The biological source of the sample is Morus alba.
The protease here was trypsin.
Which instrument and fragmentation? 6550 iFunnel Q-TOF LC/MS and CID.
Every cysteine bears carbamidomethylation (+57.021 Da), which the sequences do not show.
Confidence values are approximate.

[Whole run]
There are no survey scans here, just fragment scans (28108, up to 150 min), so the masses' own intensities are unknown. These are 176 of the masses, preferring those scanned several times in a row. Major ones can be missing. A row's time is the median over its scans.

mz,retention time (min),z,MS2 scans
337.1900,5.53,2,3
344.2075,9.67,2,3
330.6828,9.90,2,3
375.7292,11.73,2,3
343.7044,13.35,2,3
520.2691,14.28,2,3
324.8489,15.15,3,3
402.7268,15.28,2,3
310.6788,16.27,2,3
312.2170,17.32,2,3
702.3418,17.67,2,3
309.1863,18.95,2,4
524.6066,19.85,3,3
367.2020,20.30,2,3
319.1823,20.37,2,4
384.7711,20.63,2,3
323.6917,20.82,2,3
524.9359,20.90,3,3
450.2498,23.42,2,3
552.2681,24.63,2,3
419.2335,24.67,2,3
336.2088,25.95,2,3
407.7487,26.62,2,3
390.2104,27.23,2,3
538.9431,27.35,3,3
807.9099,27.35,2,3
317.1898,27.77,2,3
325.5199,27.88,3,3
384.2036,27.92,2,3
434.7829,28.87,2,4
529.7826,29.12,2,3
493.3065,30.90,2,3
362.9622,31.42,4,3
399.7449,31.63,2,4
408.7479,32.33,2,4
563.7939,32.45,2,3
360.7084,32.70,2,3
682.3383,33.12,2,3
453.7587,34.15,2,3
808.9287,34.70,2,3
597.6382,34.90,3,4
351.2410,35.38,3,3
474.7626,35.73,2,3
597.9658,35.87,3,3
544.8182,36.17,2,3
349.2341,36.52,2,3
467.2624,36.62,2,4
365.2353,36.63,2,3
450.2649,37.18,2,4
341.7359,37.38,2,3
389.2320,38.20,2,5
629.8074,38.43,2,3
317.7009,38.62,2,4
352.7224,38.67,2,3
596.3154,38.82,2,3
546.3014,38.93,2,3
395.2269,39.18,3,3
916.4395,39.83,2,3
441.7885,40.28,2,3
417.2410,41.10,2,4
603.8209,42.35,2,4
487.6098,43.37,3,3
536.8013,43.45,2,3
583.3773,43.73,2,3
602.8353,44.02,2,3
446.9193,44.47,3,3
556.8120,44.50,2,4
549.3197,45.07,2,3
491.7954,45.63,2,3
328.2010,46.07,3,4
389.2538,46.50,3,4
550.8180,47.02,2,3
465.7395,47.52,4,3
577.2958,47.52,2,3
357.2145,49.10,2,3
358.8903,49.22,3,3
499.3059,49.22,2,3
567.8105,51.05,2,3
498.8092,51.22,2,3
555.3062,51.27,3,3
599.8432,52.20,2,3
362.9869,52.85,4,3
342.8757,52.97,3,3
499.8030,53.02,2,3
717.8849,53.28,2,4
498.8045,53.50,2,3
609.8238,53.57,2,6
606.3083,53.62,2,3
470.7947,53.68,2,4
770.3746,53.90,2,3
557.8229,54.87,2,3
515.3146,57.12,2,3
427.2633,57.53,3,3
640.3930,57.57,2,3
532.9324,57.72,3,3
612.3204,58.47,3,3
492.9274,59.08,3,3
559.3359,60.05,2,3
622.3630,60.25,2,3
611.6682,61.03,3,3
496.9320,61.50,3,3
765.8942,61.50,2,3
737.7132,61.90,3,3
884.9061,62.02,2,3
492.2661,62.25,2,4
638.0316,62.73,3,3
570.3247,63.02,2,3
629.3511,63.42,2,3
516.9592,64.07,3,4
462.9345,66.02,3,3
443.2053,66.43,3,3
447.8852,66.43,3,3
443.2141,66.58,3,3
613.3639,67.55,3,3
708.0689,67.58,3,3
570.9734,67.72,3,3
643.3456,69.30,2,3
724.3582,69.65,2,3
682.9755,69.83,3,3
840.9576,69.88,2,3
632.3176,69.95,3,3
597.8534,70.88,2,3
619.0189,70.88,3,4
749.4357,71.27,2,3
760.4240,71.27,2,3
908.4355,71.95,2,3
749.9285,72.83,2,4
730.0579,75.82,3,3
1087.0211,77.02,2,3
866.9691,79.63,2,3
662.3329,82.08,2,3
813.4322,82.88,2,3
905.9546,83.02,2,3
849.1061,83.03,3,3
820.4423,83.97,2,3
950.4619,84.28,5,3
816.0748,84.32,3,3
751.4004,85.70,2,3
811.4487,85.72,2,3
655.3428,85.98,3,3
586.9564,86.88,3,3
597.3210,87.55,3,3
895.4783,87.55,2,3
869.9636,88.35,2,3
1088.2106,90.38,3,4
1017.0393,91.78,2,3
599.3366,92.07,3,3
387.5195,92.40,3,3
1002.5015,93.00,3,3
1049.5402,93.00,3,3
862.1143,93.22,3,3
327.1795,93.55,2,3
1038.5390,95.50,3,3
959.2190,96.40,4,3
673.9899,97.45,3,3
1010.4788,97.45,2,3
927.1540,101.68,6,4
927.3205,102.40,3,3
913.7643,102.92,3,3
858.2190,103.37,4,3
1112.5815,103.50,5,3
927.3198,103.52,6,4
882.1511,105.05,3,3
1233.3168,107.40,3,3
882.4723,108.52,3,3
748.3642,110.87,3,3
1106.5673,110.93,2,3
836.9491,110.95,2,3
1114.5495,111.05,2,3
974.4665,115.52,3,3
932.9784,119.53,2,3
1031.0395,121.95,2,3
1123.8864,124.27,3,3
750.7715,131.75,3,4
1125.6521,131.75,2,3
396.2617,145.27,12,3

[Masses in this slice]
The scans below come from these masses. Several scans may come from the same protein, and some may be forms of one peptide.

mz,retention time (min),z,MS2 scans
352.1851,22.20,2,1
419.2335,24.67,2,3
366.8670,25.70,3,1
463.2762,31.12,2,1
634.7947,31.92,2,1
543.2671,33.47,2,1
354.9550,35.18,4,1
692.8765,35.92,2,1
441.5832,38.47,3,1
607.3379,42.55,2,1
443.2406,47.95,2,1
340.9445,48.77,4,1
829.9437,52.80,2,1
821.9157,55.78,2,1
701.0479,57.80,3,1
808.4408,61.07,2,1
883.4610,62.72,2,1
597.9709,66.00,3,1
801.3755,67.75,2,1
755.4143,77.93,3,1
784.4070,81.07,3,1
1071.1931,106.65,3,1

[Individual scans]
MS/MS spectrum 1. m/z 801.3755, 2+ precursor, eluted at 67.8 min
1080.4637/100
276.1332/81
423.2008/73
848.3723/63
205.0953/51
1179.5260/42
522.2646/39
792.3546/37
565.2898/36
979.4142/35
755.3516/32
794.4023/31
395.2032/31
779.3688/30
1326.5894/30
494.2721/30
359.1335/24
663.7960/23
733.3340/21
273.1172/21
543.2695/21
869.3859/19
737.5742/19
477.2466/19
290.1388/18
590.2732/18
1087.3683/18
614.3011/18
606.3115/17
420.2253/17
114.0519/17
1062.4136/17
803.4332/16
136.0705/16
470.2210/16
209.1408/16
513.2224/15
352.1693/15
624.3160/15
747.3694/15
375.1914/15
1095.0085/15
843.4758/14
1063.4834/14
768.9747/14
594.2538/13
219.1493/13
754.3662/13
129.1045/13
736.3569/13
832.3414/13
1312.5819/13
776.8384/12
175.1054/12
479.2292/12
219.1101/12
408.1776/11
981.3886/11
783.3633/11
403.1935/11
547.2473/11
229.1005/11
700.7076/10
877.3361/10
Peak assignments: 205.0953 b2+; 219.1101 internal FA; 273.1172 y2-NH3+; 276.1332 b3+; 395.2032 a4+; 423.2008 b4+; 479.2292 internal FVTM; 494.2721 a5+; 522.2646 b5+; 547.2473 y5+; 590.2732 y11++; 663.7960 y12++; 733.3340 y7+; 736.3569 b7-H2O+; 754.3662 b7+; 792.3546 precursor-H2O++; 848.3723 y8+; 869.3859 b8+; 979.4142 y9+; 1080.4637 y10+; 1179.5260 y11+; 1312.5819 b13+; 1326.5894 y12+
ID: GFAFVTMDSVEGADR
Posterior probability: 90%
From: Ankyrin repeat domain-containing protein (L484_026610, W9SCJ5, Morus notabilis)

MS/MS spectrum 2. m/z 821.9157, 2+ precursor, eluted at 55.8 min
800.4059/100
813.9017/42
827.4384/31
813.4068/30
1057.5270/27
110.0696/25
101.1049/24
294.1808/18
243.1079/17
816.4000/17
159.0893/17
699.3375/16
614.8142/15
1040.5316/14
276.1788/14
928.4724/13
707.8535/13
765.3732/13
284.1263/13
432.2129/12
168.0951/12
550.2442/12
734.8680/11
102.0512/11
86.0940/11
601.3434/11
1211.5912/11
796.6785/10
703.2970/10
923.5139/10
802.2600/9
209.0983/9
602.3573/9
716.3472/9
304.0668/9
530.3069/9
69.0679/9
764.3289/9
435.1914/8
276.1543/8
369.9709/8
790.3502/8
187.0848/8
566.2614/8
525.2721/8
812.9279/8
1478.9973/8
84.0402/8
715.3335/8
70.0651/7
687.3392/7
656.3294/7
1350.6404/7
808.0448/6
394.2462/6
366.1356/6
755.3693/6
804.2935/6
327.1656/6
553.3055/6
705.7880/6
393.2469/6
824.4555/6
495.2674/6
Peak assignments: nothing assigned
ID: no confident match

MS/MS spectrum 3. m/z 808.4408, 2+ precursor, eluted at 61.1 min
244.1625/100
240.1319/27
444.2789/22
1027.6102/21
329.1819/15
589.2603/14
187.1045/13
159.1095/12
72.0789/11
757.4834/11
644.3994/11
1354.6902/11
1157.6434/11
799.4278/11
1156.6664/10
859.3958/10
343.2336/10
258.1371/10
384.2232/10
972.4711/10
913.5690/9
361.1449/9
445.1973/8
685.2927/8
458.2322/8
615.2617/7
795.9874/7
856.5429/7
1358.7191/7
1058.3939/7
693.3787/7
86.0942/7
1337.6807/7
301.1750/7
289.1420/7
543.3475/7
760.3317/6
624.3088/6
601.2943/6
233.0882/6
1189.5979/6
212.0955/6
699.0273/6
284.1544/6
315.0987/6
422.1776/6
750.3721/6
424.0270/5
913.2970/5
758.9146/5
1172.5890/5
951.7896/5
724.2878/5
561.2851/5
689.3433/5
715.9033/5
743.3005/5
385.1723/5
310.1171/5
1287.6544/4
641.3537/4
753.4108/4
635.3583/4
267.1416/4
Peak assignments: 72.0789 imm(V); 86.0942 imm(L/I); 187.1045 b2+; 240.1319 b3-H2O+; 244.1625 y2+; 329.1819 b4+; 343.2336 y3+; 384.2232 internal NGVL; 444.2789 y4+; 543.3475 y5+; 589.2603 b6+; 635.3583 y12-H2O++; 644.3994 y6+; 685.2927 b7-H2O+; 743.3005 b8-NH3+; 757.4834 y7+; 758.9146 y15++; 760.3317 b8+; 799.4278 precursor-H2O++; 856.5429 y8+; 859.3958 b9+; 913.5690 y9+; 972.4711 b10+; 1027.6102 y10+; 1156.6664 y11+; 1172.5890 b12+; 1354.6902 b14-H2O+; 1358.7191 y13+
ID: VSAAMENGVLTVTVPK
Posterior probability: 99%
From: SHSP domain-containing protein (L484_006034, W9QP55, Morus notabilis)

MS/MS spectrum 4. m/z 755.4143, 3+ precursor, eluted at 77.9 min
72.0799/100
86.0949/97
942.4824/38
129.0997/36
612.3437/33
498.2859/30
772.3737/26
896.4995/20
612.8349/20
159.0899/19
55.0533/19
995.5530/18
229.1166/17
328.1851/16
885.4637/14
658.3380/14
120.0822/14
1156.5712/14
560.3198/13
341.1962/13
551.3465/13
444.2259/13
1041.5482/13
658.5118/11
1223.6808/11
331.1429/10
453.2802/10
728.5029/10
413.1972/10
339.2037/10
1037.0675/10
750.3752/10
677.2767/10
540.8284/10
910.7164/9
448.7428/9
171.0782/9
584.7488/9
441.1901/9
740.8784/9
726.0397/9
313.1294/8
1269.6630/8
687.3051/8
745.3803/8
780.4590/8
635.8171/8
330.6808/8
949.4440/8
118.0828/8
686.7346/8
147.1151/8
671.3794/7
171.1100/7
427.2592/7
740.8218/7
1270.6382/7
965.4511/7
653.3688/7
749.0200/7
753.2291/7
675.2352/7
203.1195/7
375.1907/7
Peak assignments: 72.0799 imm(V); 86.0949 imm(L/I); 147.1151 y1+; 159.0899 imm(W); 229.1166 internal ID; 313.1294 b3-H2O+; 328.1851 internal VID; 331.1429 b3+; 444.2259 b4+; 498.2859 b10++; 612.3437 b12++; 653.3688 b13-NH3++; 658.3380 y6+; 772.3737 y7+; 885.4637 y8+; 896.4995 b9+; 942.4824 y9+; 995.5530 b10+; 1041.5482 y10+; 1156.5712 y11+; 1223.6808 b12+; 1269.6630 y12+
ID: GSWIKPGAVVIDVGINPVEDAK
Posterior probability: 99%
From: Bifunctional protein FolD (L484_006559, W9RX84, Morus notabilis)

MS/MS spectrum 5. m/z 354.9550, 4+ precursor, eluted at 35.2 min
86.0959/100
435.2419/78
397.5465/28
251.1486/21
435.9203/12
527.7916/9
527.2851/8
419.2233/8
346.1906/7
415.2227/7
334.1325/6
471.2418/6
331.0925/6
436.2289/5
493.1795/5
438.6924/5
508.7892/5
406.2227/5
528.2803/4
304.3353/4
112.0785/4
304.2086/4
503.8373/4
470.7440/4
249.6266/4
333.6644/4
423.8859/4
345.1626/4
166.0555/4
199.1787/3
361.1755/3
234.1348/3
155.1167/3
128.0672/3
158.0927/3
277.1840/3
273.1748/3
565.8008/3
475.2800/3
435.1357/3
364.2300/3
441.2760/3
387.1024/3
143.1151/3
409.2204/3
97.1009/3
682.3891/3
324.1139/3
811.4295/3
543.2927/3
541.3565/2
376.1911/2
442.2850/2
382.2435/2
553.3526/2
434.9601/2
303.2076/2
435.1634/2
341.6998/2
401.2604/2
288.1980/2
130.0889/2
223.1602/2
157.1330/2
Peak assignments: 86.0959 imm(L/I); 158.0927 y1-NH3+; 199.1787 a2+; 251.1486 internal LH; 277.1840 y4++; 303.2076 y2+; 341.6998 y5++; 364.2300 b3+; 397.5465 y9+++; 406.2227 y6++; 435.2419 y10+++; 470.7440 y7++; 527.2851 y8++; 527.7916 y8++ iso1; 553.3526 y4+; 682.3891 y5+; 811.4295 y6+
ID: LLHLEEELHKR
Posterior probability: 99%
From: Chaperone protein (L484_020994, W9R4N2, Morus notabilis)

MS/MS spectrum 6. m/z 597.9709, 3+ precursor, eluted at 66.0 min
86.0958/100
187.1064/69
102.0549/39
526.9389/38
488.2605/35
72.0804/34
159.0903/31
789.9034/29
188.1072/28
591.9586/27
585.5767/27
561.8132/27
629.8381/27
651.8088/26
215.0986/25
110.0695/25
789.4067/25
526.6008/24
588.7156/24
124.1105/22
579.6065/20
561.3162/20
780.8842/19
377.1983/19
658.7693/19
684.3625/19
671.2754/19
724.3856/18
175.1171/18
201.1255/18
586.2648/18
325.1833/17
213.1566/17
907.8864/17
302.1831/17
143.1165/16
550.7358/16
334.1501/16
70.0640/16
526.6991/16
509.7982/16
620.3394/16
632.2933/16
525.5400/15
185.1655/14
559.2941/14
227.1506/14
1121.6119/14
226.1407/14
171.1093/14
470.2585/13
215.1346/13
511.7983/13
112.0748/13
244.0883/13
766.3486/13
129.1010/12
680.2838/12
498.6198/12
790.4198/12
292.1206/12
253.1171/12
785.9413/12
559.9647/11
Peak assignments: 70.0640 imm(P); 72.0804 imm(V); 86.0958 imm(L/I); 110.0695 imm(H); 175.1171 y1+; 187.1064 a2+; 215.0986 b2+; 325.1833 internal PLN; 377.1983 y3+; 488.2605 y13+++; 526.6008 y14+++; 526.9389 y14+++ iso1; 561.3162 y10++; 561.8132 y10++ iso1; 591.9586 precursor-H2O+++; 629.8381 y11++; 651.8088 b12++; 671.2754 b6+; 684.3625 y6+; 780.8842 y14-NH3++; 789.4067 y14++; 789.9034 y14++ iso1; 1121.6119 y10+
ID: DVDGFHPLNIGHLAMR
Posterior probability: 90%
From: Bifunctional protein FolD (L484_006559, W9RX84, Morus notabilis)

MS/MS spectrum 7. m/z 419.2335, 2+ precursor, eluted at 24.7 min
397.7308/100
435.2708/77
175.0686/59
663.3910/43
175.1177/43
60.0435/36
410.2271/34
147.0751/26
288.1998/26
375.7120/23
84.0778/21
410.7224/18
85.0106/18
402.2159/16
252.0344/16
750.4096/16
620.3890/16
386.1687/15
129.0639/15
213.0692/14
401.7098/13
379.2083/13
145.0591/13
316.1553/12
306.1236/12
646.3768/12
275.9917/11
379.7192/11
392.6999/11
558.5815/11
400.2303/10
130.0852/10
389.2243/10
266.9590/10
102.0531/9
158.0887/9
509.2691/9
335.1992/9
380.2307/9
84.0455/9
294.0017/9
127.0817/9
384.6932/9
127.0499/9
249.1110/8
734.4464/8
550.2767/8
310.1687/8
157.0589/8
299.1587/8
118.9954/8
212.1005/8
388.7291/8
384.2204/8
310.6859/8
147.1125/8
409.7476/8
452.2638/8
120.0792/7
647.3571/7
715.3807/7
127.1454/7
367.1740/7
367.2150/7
Peak assignments: 60.0435 a1+; 120.0792 imm(F); 127.0499 internal SG-H2O; 145.0591 internal SG; 147.0751 a2+; 157.0589 b2-H2O+; 158.0887 y1-NH3+; 175.0686 b2+; 175.1177 y1+; 288.1998 y2+; 375.7120 y6++; 386.1687 b4-NH3+; 410.2271 precursor-H2O++; 410.7224 precursor-NH3++; 435.2708 y3+; 646.3768 y5-NH3+; 663.3910 y5+; 750.4096 y6+
ID: SSGK[Carbamyl]FLR
Posterior probability: 90%
From: SHSP domain-containing protein (L484_006034, W9QP55, Morus notabilis)

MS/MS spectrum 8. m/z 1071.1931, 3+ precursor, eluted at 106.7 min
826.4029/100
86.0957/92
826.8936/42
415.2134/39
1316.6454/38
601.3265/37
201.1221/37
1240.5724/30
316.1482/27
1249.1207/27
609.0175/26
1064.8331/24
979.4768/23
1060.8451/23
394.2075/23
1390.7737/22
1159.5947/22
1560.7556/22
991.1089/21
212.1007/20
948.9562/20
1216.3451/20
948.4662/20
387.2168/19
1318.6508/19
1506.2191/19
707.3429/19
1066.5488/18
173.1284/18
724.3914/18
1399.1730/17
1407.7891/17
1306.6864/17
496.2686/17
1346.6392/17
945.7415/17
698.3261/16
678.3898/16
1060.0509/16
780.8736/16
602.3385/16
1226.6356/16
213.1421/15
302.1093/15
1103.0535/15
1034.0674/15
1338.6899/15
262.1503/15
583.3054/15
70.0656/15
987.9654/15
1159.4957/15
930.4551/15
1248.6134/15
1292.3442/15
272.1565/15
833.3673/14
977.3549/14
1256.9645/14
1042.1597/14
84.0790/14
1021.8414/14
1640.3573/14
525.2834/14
Peak assignments: 70.0656 imm(P); 84.0790 imm(K-NH3); 86.0957 imm(L/I); 173.1284 a2+; 201.1221 b2+; 212.1007 internal PN; 262.1503 y2+; 302.1093 internal WD; 316.1482 b3+; 415.2134 b4+; 583.3054 y5-H2O+; 601.3265 y5+; 707.3429 b12++; 780.8736 b13++; 826.4029 y16++; 948.4662 y18++; 979.4768 y9+; 1240.5724 y12+; 1248.6134 y23++; 1249.1207 y23++ iso1; 1316.6454 b11+; 1399.1730 y25++; 1506.2191 y27++; 1560.7556 b13+
ID: SLDVWDPFKDIPFPNSLSSSGSSFPELSR
Posterior probability: 90%
From: SHSP domain-containing protein (L484_006034, W9QP55, Morus notabilis)

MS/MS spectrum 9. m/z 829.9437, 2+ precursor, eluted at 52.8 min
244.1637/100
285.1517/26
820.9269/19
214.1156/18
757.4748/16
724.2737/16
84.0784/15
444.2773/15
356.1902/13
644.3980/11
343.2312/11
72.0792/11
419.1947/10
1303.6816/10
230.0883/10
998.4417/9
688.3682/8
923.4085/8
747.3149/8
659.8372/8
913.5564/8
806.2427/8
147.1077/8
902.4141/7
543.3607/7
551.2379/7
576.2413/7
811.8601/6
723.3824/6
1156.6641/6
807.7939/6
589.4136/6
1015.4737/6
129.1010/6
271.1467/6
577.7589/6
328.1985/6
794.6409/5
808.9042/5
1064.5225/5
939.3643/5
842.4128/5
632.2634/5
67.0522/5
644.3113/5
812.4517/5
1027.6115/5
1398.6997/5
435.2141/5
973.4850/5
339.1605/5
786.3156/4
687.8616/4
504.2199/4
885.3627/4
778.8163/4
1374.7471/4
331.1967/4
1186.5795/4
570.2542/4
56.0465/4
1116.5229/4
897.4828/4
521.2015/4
Relative to scan 3, this peptide measures about 43.01 Da heavier. Recurring here: scan 3's y3+, y4+, y5+, y6+, y7+, y9+, y10+ and y11+. Moved by the same mass: that scan's b6+ to 632.2634, b9+ to 902.4141, b10+ to 1015.4737.
Peak assignments: 72.0792 imm(V); 129.1010 y1-H2O+; 244.1637 y2+; 343.2312 y3+; 444.2773 y4+; 543.3607 y5+; 632.2634 b6+; 644.3980 y6+; 757.4748 y7+; 786.3156 b8-NH3+; 820.9269 precursor-H2O++; 885.3627 b9-NH3+; 902.4141 b9+; 913.5564 y9+; 998.4417 b10-NH3+; 1015.4737 b10+; 1027.6115 y10+; 1116.5229 b11+; 1156.6641 y11+; 1398.6997 b14-NH3+
ID: [Carbamyl]-VSAAMENGVLTVTVPK
Posterior probability: 70%
Lower-ranked matches: none of these (30%)
From: SHSP domain-containing protein (L484_006034, W9QP55, Morus notabilis), if the peptide is right

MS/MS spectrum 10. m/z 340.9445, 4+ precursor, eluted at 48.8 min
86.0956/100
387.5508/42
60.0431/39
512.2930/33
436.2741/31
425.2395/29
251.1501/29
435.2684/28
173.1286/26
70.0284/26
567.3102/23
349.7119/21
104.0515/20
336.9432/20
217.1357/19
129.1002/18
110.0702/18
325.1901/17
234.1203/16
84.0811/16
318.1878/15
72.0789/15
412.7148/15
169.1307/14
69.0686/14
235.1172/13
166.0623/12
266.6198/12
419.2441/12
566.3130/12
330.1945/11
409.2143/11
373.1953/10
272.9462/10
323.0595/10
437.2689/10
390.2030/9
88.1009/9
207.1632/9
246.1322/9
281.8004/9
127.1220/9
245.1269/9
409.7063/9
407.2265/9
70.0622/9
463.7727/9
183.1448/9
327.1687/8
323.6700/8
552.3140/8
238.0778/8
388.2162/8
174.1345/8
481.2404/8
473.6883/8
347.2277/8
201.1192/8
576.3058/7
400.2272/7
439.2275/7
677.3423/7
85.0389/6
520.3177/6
Peak assignments: 60.0431 imm(S); 84.0811 imm(K-NH3); 86.0956 imm(L/I); 110.0702 imm(H); 129.1002 y1-H2O+; 173.1286 a2+; 347.2277 y3+; 349.7119 y6++; 387.5508 y10+++; 407.2265 y7++; 439.2275 internal THLS; 512.2930 y9++
ID: SIHPLDLTHLSK
Posterior probability: 80%
Lower-ranked matches: none of these (20%)
From: Putative mediator of RNA polymerase II transcription subunit 6 (L484_026309, W9R6Q0, Morus notabilis), if the peptide is right

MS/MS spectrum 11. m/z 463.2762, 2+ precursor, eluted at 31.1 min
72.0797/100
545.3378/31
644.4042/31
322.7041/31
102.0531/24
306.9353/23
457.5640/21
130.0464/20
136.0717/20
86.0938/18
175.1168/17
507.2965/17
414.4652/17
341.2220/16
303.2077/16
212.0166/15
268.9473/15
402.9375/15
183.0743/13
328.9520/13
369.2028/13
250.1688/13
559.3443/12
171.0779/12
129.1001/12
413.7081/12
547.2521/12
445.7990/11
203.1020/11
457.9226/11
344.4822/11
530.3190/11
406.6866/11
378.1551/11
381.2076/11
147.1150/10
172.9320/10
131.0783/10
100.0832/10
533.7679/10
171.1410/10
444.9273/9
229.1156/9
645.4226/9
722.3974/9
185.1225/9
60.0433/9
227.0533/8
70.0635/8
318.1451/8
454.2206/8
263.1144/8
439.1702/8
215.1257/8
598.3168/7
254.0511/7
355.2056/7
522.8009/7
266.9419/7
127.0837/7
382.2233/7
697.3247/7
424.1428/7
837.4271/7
Peak assignments: 72.0797 imm(V); 86.0938 imm(L/I); 102.0531 imm(E); 175.1168 y1+; 183.0743 b2+; 303.2077 y2+; 322.7041 y5++; 381.2076 b4+; 545.3378 y4+; 644.4042 y5+
ID: [Gln->pyro-Glu]-QAVVEIKR
Posterior probability: 45%
Lower-ranked matches: none of these (55%)
From: Putative G3BP-like protein (L484_021031, W9QR06, Morus notabilis), if the peptide is right

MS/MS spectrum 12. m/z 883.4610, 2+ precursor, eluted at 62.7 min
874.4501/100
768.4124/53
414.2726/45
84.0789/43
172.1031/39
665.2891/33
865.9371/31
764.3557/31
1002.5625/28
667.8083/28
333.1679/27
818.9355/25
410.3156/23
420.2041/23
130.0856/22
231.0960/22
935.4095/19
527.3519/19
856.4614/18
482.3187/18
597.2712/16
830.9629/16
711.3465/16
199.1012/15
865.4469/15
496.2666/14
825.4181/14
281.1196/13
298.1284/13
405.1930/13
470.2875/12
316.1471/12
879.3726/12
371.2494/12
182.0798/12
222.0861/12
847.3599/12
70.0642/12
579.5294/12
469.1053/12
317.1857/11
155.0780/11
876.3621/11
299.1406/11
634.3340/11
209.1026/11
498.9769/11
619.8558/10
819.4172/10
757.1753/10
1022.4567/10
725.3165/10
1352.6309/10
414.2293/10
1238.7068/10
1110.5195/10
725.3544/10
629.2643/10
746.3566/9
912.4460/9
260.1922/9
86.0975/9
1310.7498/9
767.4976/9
Peak assignments: nothing assigned
ID: none found

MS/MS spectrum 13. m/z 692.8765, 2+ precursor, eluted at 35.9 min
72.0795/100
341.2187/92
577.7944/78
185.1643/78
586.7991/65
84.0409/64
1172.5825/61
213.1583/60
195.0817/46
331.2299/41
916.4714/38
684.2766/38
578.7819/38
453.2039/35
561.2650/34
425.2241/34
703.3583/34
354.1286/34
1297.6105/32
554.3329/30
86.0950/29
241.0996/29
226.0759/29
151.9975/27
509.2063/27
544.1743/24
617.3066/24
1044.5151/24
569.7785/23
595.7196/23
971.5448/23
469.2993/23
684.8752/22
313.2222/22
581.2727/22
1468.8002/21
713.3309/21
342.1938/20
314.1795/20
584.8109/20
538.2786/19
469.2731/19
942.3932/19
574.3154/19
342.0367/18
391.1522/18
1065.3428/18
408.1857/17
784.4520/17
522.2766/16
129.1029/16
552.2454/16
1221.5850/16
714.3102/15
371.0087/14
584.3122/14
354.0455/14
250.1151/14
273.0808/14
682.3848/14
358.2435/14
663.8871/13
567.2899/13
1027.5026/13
Peak assignments: 72.0795 imm(V); 86.0950 imm(L/I); 129.1029 y1-H2O+; 185.1643 a2+; 213.1583 b2+; 313.2222 a3+; 331.2299 y3+; 341.2187 b3+; 469.2731 b4+; 574.3154 y5+; 577.7944 y10-H2O++; 586.7991 y10++; 682.3848 b6+; 703.3583 y6+; 916.4714 y8+; 1027.5026 y9-NH3+; 1044.5151 y9+; 1172.5825 y10+
ID: VIQQNVENELAK
Posterior probability: 99%
From: Chaperone protein (L484_020994, W9R4N2, Morus notabilis)

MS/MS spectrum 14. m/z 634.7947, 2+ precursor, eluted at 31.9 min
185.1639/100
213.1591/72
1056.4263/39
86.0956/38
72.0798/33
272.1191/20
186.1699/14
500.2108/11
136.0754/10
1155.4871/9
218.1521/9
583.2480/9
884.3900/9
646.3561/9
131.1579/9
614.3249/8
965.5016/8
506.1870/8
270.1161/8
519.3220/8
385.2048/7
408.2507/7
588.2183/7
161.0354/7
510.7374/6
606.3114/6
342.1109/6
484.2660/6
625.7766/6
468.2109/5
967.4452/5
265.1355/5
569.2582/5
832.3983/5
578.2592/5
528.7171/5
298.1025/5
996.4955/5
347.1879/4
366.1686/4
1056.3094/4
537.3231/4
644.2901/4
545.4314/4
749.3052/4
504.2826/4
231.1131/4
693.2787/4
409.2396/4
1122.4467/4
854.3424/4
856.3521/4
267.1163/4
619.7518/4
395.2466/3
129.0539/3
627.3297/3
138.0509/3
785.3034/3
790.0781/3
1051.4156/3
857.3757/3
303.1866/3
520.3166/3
Peak assignments: 72.0798 imm(V); 86.0956 imm(L/I); 136.0754 imm(Y); 185.1639 a2+; 213.1591 b2+; 218.1521 y2+; 347.1879 y3+; 385.2048 b4+; 500.2108 y8++; 528.7171 y9++; 569.2582 y10-H2O++; 578.2592 y10++; 785.3034 y6+; 884.3900 y7+; 1056.4263 y9+; 1155.4871 y10+
ID: LVGDVCYDEAK
Posterior probability: 99%
From: Bifunctional protein FolD (L484_006559, W9RX84, Morus notabilis)

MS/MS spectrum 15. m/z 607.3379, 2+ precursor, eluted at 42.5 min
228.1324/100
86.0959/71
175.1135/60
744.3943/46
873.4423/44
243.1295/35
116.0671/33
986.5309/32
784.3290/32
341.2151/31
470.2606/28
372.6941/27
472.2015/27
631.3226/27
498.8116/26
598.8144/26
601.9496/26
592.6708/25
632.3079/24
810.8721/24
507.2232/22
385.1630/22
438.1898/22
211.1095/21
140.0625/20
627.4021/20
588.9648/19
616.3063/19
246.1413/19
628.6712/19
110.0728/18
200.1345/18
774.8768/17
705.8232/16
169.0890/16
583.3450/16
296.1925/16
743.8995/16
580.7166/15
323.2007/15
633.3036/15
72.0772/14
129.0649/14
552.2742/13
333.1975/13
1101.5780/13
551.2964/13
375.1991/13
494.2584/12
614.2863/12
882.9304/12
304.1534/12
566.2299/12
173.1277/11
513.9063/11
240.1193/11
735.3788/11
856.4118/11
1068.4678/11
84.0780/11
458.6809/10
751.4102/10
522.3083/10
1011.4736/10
Peak assignments: 86.0959 imm(L/I); 211.1095 b2-NH3+; 228.1324 b2+; 341.2151 b3+; 375.1991 y3+; 470.2606 b4+; 583.3450 b5+; 598.8144 precursor-NH3++; 614.2863 y5-NH3+; 631.3226 y5+; 744.3943 y6+; 856.4118 y7-NH3+; 873.4423 y7+; 986.5309 y8+
ID: LNLEIQQAER
Posterior probability: 90%
From: Chaperone protein (L484_020994, W9R4N2, Morus notabilis)

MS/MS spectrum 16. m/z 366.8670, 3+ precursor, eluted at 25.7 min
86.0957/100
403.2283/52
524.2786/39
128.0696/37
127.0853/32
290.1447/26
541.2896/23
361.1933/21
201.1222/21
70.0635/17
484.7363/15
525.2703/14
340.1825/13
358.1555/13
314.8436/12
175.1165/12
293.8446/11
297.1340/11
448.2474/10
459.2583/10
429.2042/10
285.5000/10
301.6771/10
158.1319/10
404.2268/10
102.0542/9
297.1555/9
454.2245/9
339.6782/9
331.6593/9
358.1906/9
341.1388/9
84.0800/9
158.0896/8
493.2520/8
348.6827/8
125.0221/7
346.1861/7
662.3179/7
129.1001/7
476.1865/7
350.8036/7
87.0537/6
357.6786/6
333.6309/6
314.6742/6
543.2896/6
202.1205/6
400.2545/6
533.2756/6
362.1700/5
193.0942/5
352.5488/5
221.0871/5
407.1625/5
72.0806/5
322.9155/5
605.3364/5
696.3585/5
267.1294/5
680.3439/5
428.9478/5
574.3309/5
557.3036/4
Peak assignments: 70.0635 imm(P); 86.0957 imm(L/I); 87.0537 imm(N); 102.0542 imm(E); 158.0896 y1-NH3+; 175.1165 y1+; 202.1205 y3++; 290.1447 y2+; 314.6742 y5-NH3++; 339.6782 b6-H2O++; 340.1825 b3+; 348.6827 b6++; 361.1933 precursor-NH3+++; 403.2283 y3+; 454.2245 b4+; 484.7363 y8-NH3++; 493.2520 y8++; 525.2703 b5+; 557.3036 y4-NH3+; 574.3309 y4+; 696.3585 b6+
ID: LPENAK[Carbamyl]IDR
Posterior probability: 90%
From: SHSP domain-containing protein (L484_006034, W9QP55, Morus notabilis)

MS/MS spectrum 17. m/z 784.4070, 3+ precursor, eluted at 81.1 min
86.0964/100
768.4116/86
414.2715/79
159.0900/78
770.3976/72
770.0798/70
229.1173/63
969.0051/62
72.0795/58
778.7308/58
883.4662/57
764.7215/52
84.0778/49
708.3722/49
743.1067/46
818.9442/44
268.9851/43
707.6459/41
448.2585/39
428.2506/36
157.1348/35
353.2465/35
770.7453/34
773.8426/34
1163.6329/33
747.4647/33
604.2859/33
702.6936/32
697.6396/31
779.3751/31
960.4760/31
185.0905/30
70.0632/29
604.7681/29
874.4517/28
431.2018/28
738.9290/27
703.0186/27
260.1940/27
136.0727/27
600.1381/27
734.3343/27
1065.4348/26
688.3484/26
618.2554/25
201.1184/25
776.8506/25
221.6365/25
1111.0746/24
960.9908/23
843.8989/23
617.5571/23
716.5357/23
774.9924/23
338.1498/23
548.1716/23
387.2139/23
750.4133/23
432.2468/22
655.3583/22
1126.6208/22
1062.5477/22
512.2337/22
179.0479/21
Peak assignments: 70.0632 imm(P); 72.0795 imm(V); 86.0964 imm(L/I); 159.0900 imm(W); 201.1184 a2+; 221.6365 y4++; 229.1173 b2+; 428.2506 y8++; 655.3583 y12++; 708.3722 y18+++; 768.4116 y14++; 778.7308 precursor-NH3+++; 818.9442 y15++; 874.4517 y16-H2O++; 883.4662 y16++; 960.4760 y17-NH3++; 969.0051 y17++; 1111.0746 y19-NH3++
ID: IDWK[Carbamyl]ETPEAHVFKADVPGLR
Posterior probability: 40%
Lower-ranked matches: none of these (60%)
From: SHSP domain-containing protein (L484_006034, W9QP55, Morus notabilis), if the peptide is right

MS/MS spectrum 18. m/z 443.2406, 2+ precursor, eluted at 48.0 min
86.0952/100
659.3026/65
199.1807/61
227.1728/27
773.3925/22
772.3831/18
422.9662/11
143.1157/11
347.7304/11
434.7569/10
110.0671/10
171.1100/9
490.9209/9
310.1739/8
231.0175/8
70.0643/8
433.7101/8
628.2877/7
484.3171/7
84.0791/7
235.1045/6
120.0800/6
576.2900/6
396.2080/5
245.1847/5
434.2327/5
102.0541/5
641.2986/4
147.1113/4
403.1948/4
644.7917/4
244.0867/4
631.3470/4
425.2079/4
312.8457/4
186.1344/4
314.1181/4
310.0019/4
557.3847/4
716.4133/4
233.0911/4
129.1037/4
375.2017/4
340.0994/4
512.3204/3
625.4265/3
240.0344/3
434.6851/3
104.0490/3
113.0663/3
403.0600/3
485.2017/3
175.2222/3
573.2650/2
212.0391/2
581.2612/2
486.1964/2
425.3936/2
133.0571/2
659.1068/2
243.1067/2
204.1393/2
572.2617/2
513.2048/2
Peak assignments: 84.0791 imm(K-NH3); 86.0952 imm(L/I); 120.0800 imm(F); 147.1113 y1+; 199.1807 a2+; 227.1728 b2+; 235.1045 internal SF; 310.1739 y2+; 425.2079 y3+; 434.2327 precursor-H2O++; 572.2617 y4+; 576.2900 b5+; 641.2986 y5-H2O+; 659.3026 y5+; 772.3831 y6+
ID: ILSFDYK
Posterior probability: 99%
From: Putative G3BP-like protein (L484_021031, W9QR06, Morus notabilis)

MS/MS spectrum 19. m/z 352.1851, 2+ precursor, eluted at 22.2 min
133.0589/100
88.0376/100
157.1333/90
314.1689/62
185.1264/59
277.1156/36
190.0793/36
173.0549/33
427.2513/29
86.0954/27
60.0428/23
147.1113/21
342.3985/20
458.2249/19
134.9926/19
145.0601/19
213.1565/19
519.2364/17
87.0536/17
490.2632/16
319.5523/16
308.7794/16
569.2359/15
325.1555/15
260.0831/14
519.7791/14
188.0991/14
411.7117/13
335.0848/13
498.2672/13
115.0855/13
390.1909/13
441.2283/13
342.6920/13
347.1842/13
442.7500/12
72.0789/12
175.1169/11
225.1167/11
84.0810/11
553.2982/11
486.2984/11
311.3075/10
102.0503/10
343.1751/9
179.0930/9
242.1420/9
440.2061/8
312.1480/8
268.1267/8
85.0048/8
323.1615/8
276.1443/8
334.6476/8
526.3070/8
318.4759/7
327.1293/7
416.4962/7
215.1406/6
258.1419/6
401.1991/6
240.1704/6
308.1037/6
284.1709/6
Peak assignments: 60.0428 imm(S); 86.0954 imm(L/I); 87.0536 imm(N); 133.0589 y1+; 145.0601 internal SG; 157.1333 a2+; 173.0549 y2-NH3+; 185.1264 b2+; 190.0793 y2+; 258.1419 internal ISG; 260.0831 y3-NH3+; 277.1156 y3+; 314.1689 b3+; 343.1751 precursor-H2O++; 390.1909 y4+; 427.2513 b4+; 519.2364 y5+; 553.2982 b6-H2O+
ID: AIEISGN
Posterior probability: 98%
From: SHSP domain-containing protein (L484_006034, W9QP55, Morus notabilis)

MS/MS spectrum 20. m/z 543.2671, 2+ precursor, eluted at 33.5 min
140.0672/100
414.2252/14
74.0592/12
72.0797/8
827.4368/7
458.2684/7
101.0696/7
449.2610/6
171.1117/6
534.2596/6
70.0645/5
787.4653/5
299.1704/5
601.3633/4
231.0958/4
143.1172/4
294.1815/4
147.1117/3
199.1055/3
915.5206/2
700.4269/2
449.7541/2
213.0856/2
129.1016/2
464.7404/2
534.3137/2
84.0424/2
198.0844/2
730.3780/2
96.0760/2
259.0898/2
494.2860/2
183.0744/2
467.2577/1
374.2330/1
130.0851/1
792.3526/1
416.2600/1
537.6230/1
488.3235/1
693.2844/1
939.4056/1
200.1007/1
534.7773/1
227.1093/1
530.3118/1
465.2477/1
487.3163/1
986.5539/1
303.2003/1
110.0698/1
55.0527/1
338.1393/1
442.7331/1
Peak assignments: 70.0645 imm(P); 72.0797 imm(V); 74.0592 imm(T); 110.0698 imm(H); 129.1016 y1-H2O+; 130.0851 y1-NH3+; 147.1117 y1+; 231.0958 a2+; 259.0898 b2+; 294.1815 y2+; 338.1393 b3-H2O+; 414.2252 y7++; 464.7404 y8++; 530.3118 y4+; 534.2596 precursor-H2O++; 693.2844 b6+; 730.3780 y6+; 792.3526 b7+; 827.4368 y7+; 939.4056 b8+
ID: [Formyl]-ETPEAHVFK
Posterior probability: 75%
Lower-ranked matches: ET[Formyl]PEAHVFK (5%); none of these (20%)
The fragments leave the site open.
From: SHSP domain-containing protein (L484_006034, W9QP55, Morus notabilis)

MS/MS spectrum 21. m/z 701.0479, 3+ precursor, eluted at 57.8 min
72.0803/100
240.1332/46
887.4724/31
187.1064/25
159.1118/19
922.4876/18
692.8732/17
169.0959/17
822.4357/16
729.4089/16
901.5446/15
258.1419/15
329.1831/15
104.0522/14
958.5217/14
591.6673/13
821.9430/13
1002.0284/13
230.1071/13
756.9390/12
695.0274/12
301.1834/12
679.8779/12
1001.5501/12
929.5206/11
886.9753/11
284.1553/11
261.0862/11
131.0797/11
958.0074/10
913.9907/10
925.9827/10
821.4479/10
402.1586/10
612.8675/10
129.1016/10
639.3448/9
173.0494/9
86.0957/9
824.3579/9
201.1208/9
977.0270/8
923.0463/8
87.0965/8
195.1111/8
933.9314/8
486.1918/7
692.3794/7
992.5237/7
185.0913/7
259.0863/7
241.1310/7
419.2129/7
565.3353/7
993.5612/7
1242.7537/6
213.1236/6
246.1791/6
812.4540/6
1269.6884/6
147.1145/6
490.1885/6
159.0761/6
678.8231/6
Against scan 3, the neutral mass is about 485.25 Da heavier. Recurring here: scan 3's b2+ and b4+. Shifted by that mass: scan 3's y2+ to 729.4089 (y6+ here), y4+ to 929.5206 (y8+ here), y7+ to 1242.7537 (y11+ here).
Peak assignments: 72.0803 imm(V); 86.0957 imm(L/I); 104.0522 imm(M); 129.1016 y1-H2O+; 131.0797 internal SA-CO; 147.1145 y1+; 159.0761 internal SA; 159.1118 a2+; 169.0959 b2-H2O+; 187.1064 b2+; 201.1208 internal TV; 240.1332 b3-H2O+; 246.1791 y2+; 258.1419 b3+; 261.0862 internal ME; 301.1834 a4+; 329.1831 b4+; 565.3353 y10++; 612.8675 y11-H2O++; 695.0274 precursor-H2O+++; 729.4089 y6+; 756.9390 y14++; 812.4540 y15-H2O++; 821.4479 y15++; 821.9430 y15++ iso1; 886.9753 y16++; 913.9907 y17-NH3++; 922.4876 y17++; 929.5206 y8+; 958.0074 y18++; 992.5237 y19-H2O++; 1242.7537 y11+
ID: VSAAMENGVLTVTVPKEEVK
Posterior probability: 99%
From: SHSP domain-containing protein (L484_006034, W9QP55, Morus notabilis)

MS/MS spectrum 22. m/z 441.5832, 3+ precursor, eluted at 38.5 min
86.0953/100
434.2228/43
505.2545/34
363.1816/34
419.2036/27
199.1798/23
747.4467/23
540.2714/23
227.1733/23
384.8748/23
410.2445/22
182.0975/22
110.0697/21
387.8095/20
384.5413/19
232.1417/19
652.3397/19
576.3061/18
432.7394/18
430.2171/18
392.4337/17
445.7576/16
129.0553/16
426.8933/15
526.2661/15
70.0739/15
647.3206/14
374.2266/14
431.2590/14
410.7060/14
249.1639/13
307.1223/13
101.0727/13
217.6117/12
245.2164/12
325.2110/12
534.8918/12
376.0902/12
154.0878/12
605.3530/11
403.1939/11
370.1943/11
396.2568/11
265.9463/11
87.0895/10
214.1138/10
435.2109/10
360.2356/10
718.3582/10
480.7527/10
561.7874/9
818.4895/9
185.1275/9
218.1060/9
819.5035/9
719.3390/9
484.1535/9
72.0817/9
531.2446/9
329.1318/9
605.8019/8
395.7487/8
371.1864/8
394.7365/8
Peak assignments: 86.0953 imm(L/I); 110.0697 imm(H); 182.0975 y3++; 185.1275 internal LA; 199.1798 a2+; 217.6117 y4++; 227.1733 b2+; 232.1417 y2+; 363.1816 y3+; 374.2266 b7++; 434.2228 y4+; 505.2545 y5+; 540.2714 y11-NH3++; 647.3206 y7+; 718.3582 y8+; 747.4467 b7+; 818.4895 b8+
ID: IIQHLAAAAAMGR
Posterior probability: 99%
From: RING-type E3 ubiquitin transferase (L484_017147, W9R7D9, Morus notabilis)

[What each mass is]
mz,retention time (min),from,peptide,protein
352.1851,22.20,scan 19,AIEISGN,SHSP domain-containing protein (W9QP55)
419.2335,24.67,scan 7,SSGK[Carbamyl]FLR,SHSP domain-containing protein (W9QP55)
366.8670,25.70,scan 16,LPENAK[Carbamyl]IDR,SHSP domain-containing protein (W9QP55)
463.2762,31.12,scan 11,[Gln->pyro-Glu]-QAVVEIKR (only a guess),"Putative G3BP-like protein (W9QR06), if the peptide is right"
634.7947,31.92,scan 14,LVGDVCYDEAK,Bifunctional protein FolD (W9RX84)
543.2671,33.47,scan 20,[Formyl]-ETPEAHVFK (site uncertain),SHSP domain-containing protein (W9QP55)
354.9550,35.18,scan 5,LLHLEEELHKR,Chaperone protein (W9R4N2)
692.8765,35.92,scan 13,VIQQNVENELAK,Chaperone protein (W9R4N2)
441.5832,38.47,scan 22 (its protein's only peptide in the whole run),IIQHLAAAAAMGR,RING-type E3 ubiquitin transferase (W9R7D9) (rests on one peptide)
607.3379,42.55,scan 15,LNLEIQQAER,Chaperone protein (W9R4N2)
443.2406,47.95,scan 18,ILSFDYK,Putative G3BP-like protein (W9QR06)
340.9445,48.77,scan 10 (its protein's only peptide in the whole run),SIHPLDLTHLSK (uncertain),"Putative mediator of RNA polymerase II transcription subunit 6 (W9R6Q0), if the peptide is right (rests on one peptide)"
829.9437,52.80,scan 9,[Carbamyl]-VSAAMENGVLTVTVPK (uncertain),"SHSP domain-containing protein (W9QP55), if the peptide is right"
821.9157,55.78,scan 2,not assigned,-
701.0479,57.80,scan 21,VSAAMENGVLTVTVPKEEVK,SHSP domain-containing protein (W9QP55)
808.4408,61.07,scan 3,VSAAMENGVLTVTVPK,SHSP domain-containing protein (W9QP55)
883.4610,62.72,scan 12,not assigned,-
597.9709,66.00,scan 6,DVDGFHPLNIGHLAMR,Bifunctional protein FolD (W9RX84)
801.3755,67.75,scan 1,GFAFVTMDSVEGADR,Ankyrin repeat domain-containing protein (W9SCJ5)
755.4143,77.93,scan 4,GSWIKPGAVVIDVGINPVEDAK,Bifunctional protein FolD (W9RX84)
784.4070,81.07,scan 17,IDWK[Carbamyl]ETPEAHVFKADVPGLR (only a guess),"SHSP domain-containing protein (W9QP55), if the peptide is right"
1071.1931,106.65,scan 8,SLDVWDPFKDIPFPNSLSSSGSSFPELSR,SHSP domain-containing protein (W9QP55)

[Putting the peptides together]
- Scans 3, 7, 8, 16, 19, 20 and 21: 7 peptides of SHSP domain-containing protein (L484_006034, W9QP55, Morus notabilis). These scans cover residues 20-48, 62-70, 114-120, 124-152 and 158-164 of its 164 residues. Scans 9 and 17 may belong here too.
- Scans 4, 6 and 14: 3 peptides of Bifunctional protein FolD (L484_006559, W9RX84, Morus notabilis). These scans cover residues 194-209, 295-316 and 323-333 of its 369 residues.
- Scans 5, 13 and 15: 3 peptides of Chaperone protein (L484_020994, W9R4N2, Morus notabilis). These scans cover residues 565-574, 626-636 and 892-903 of its 959 residues.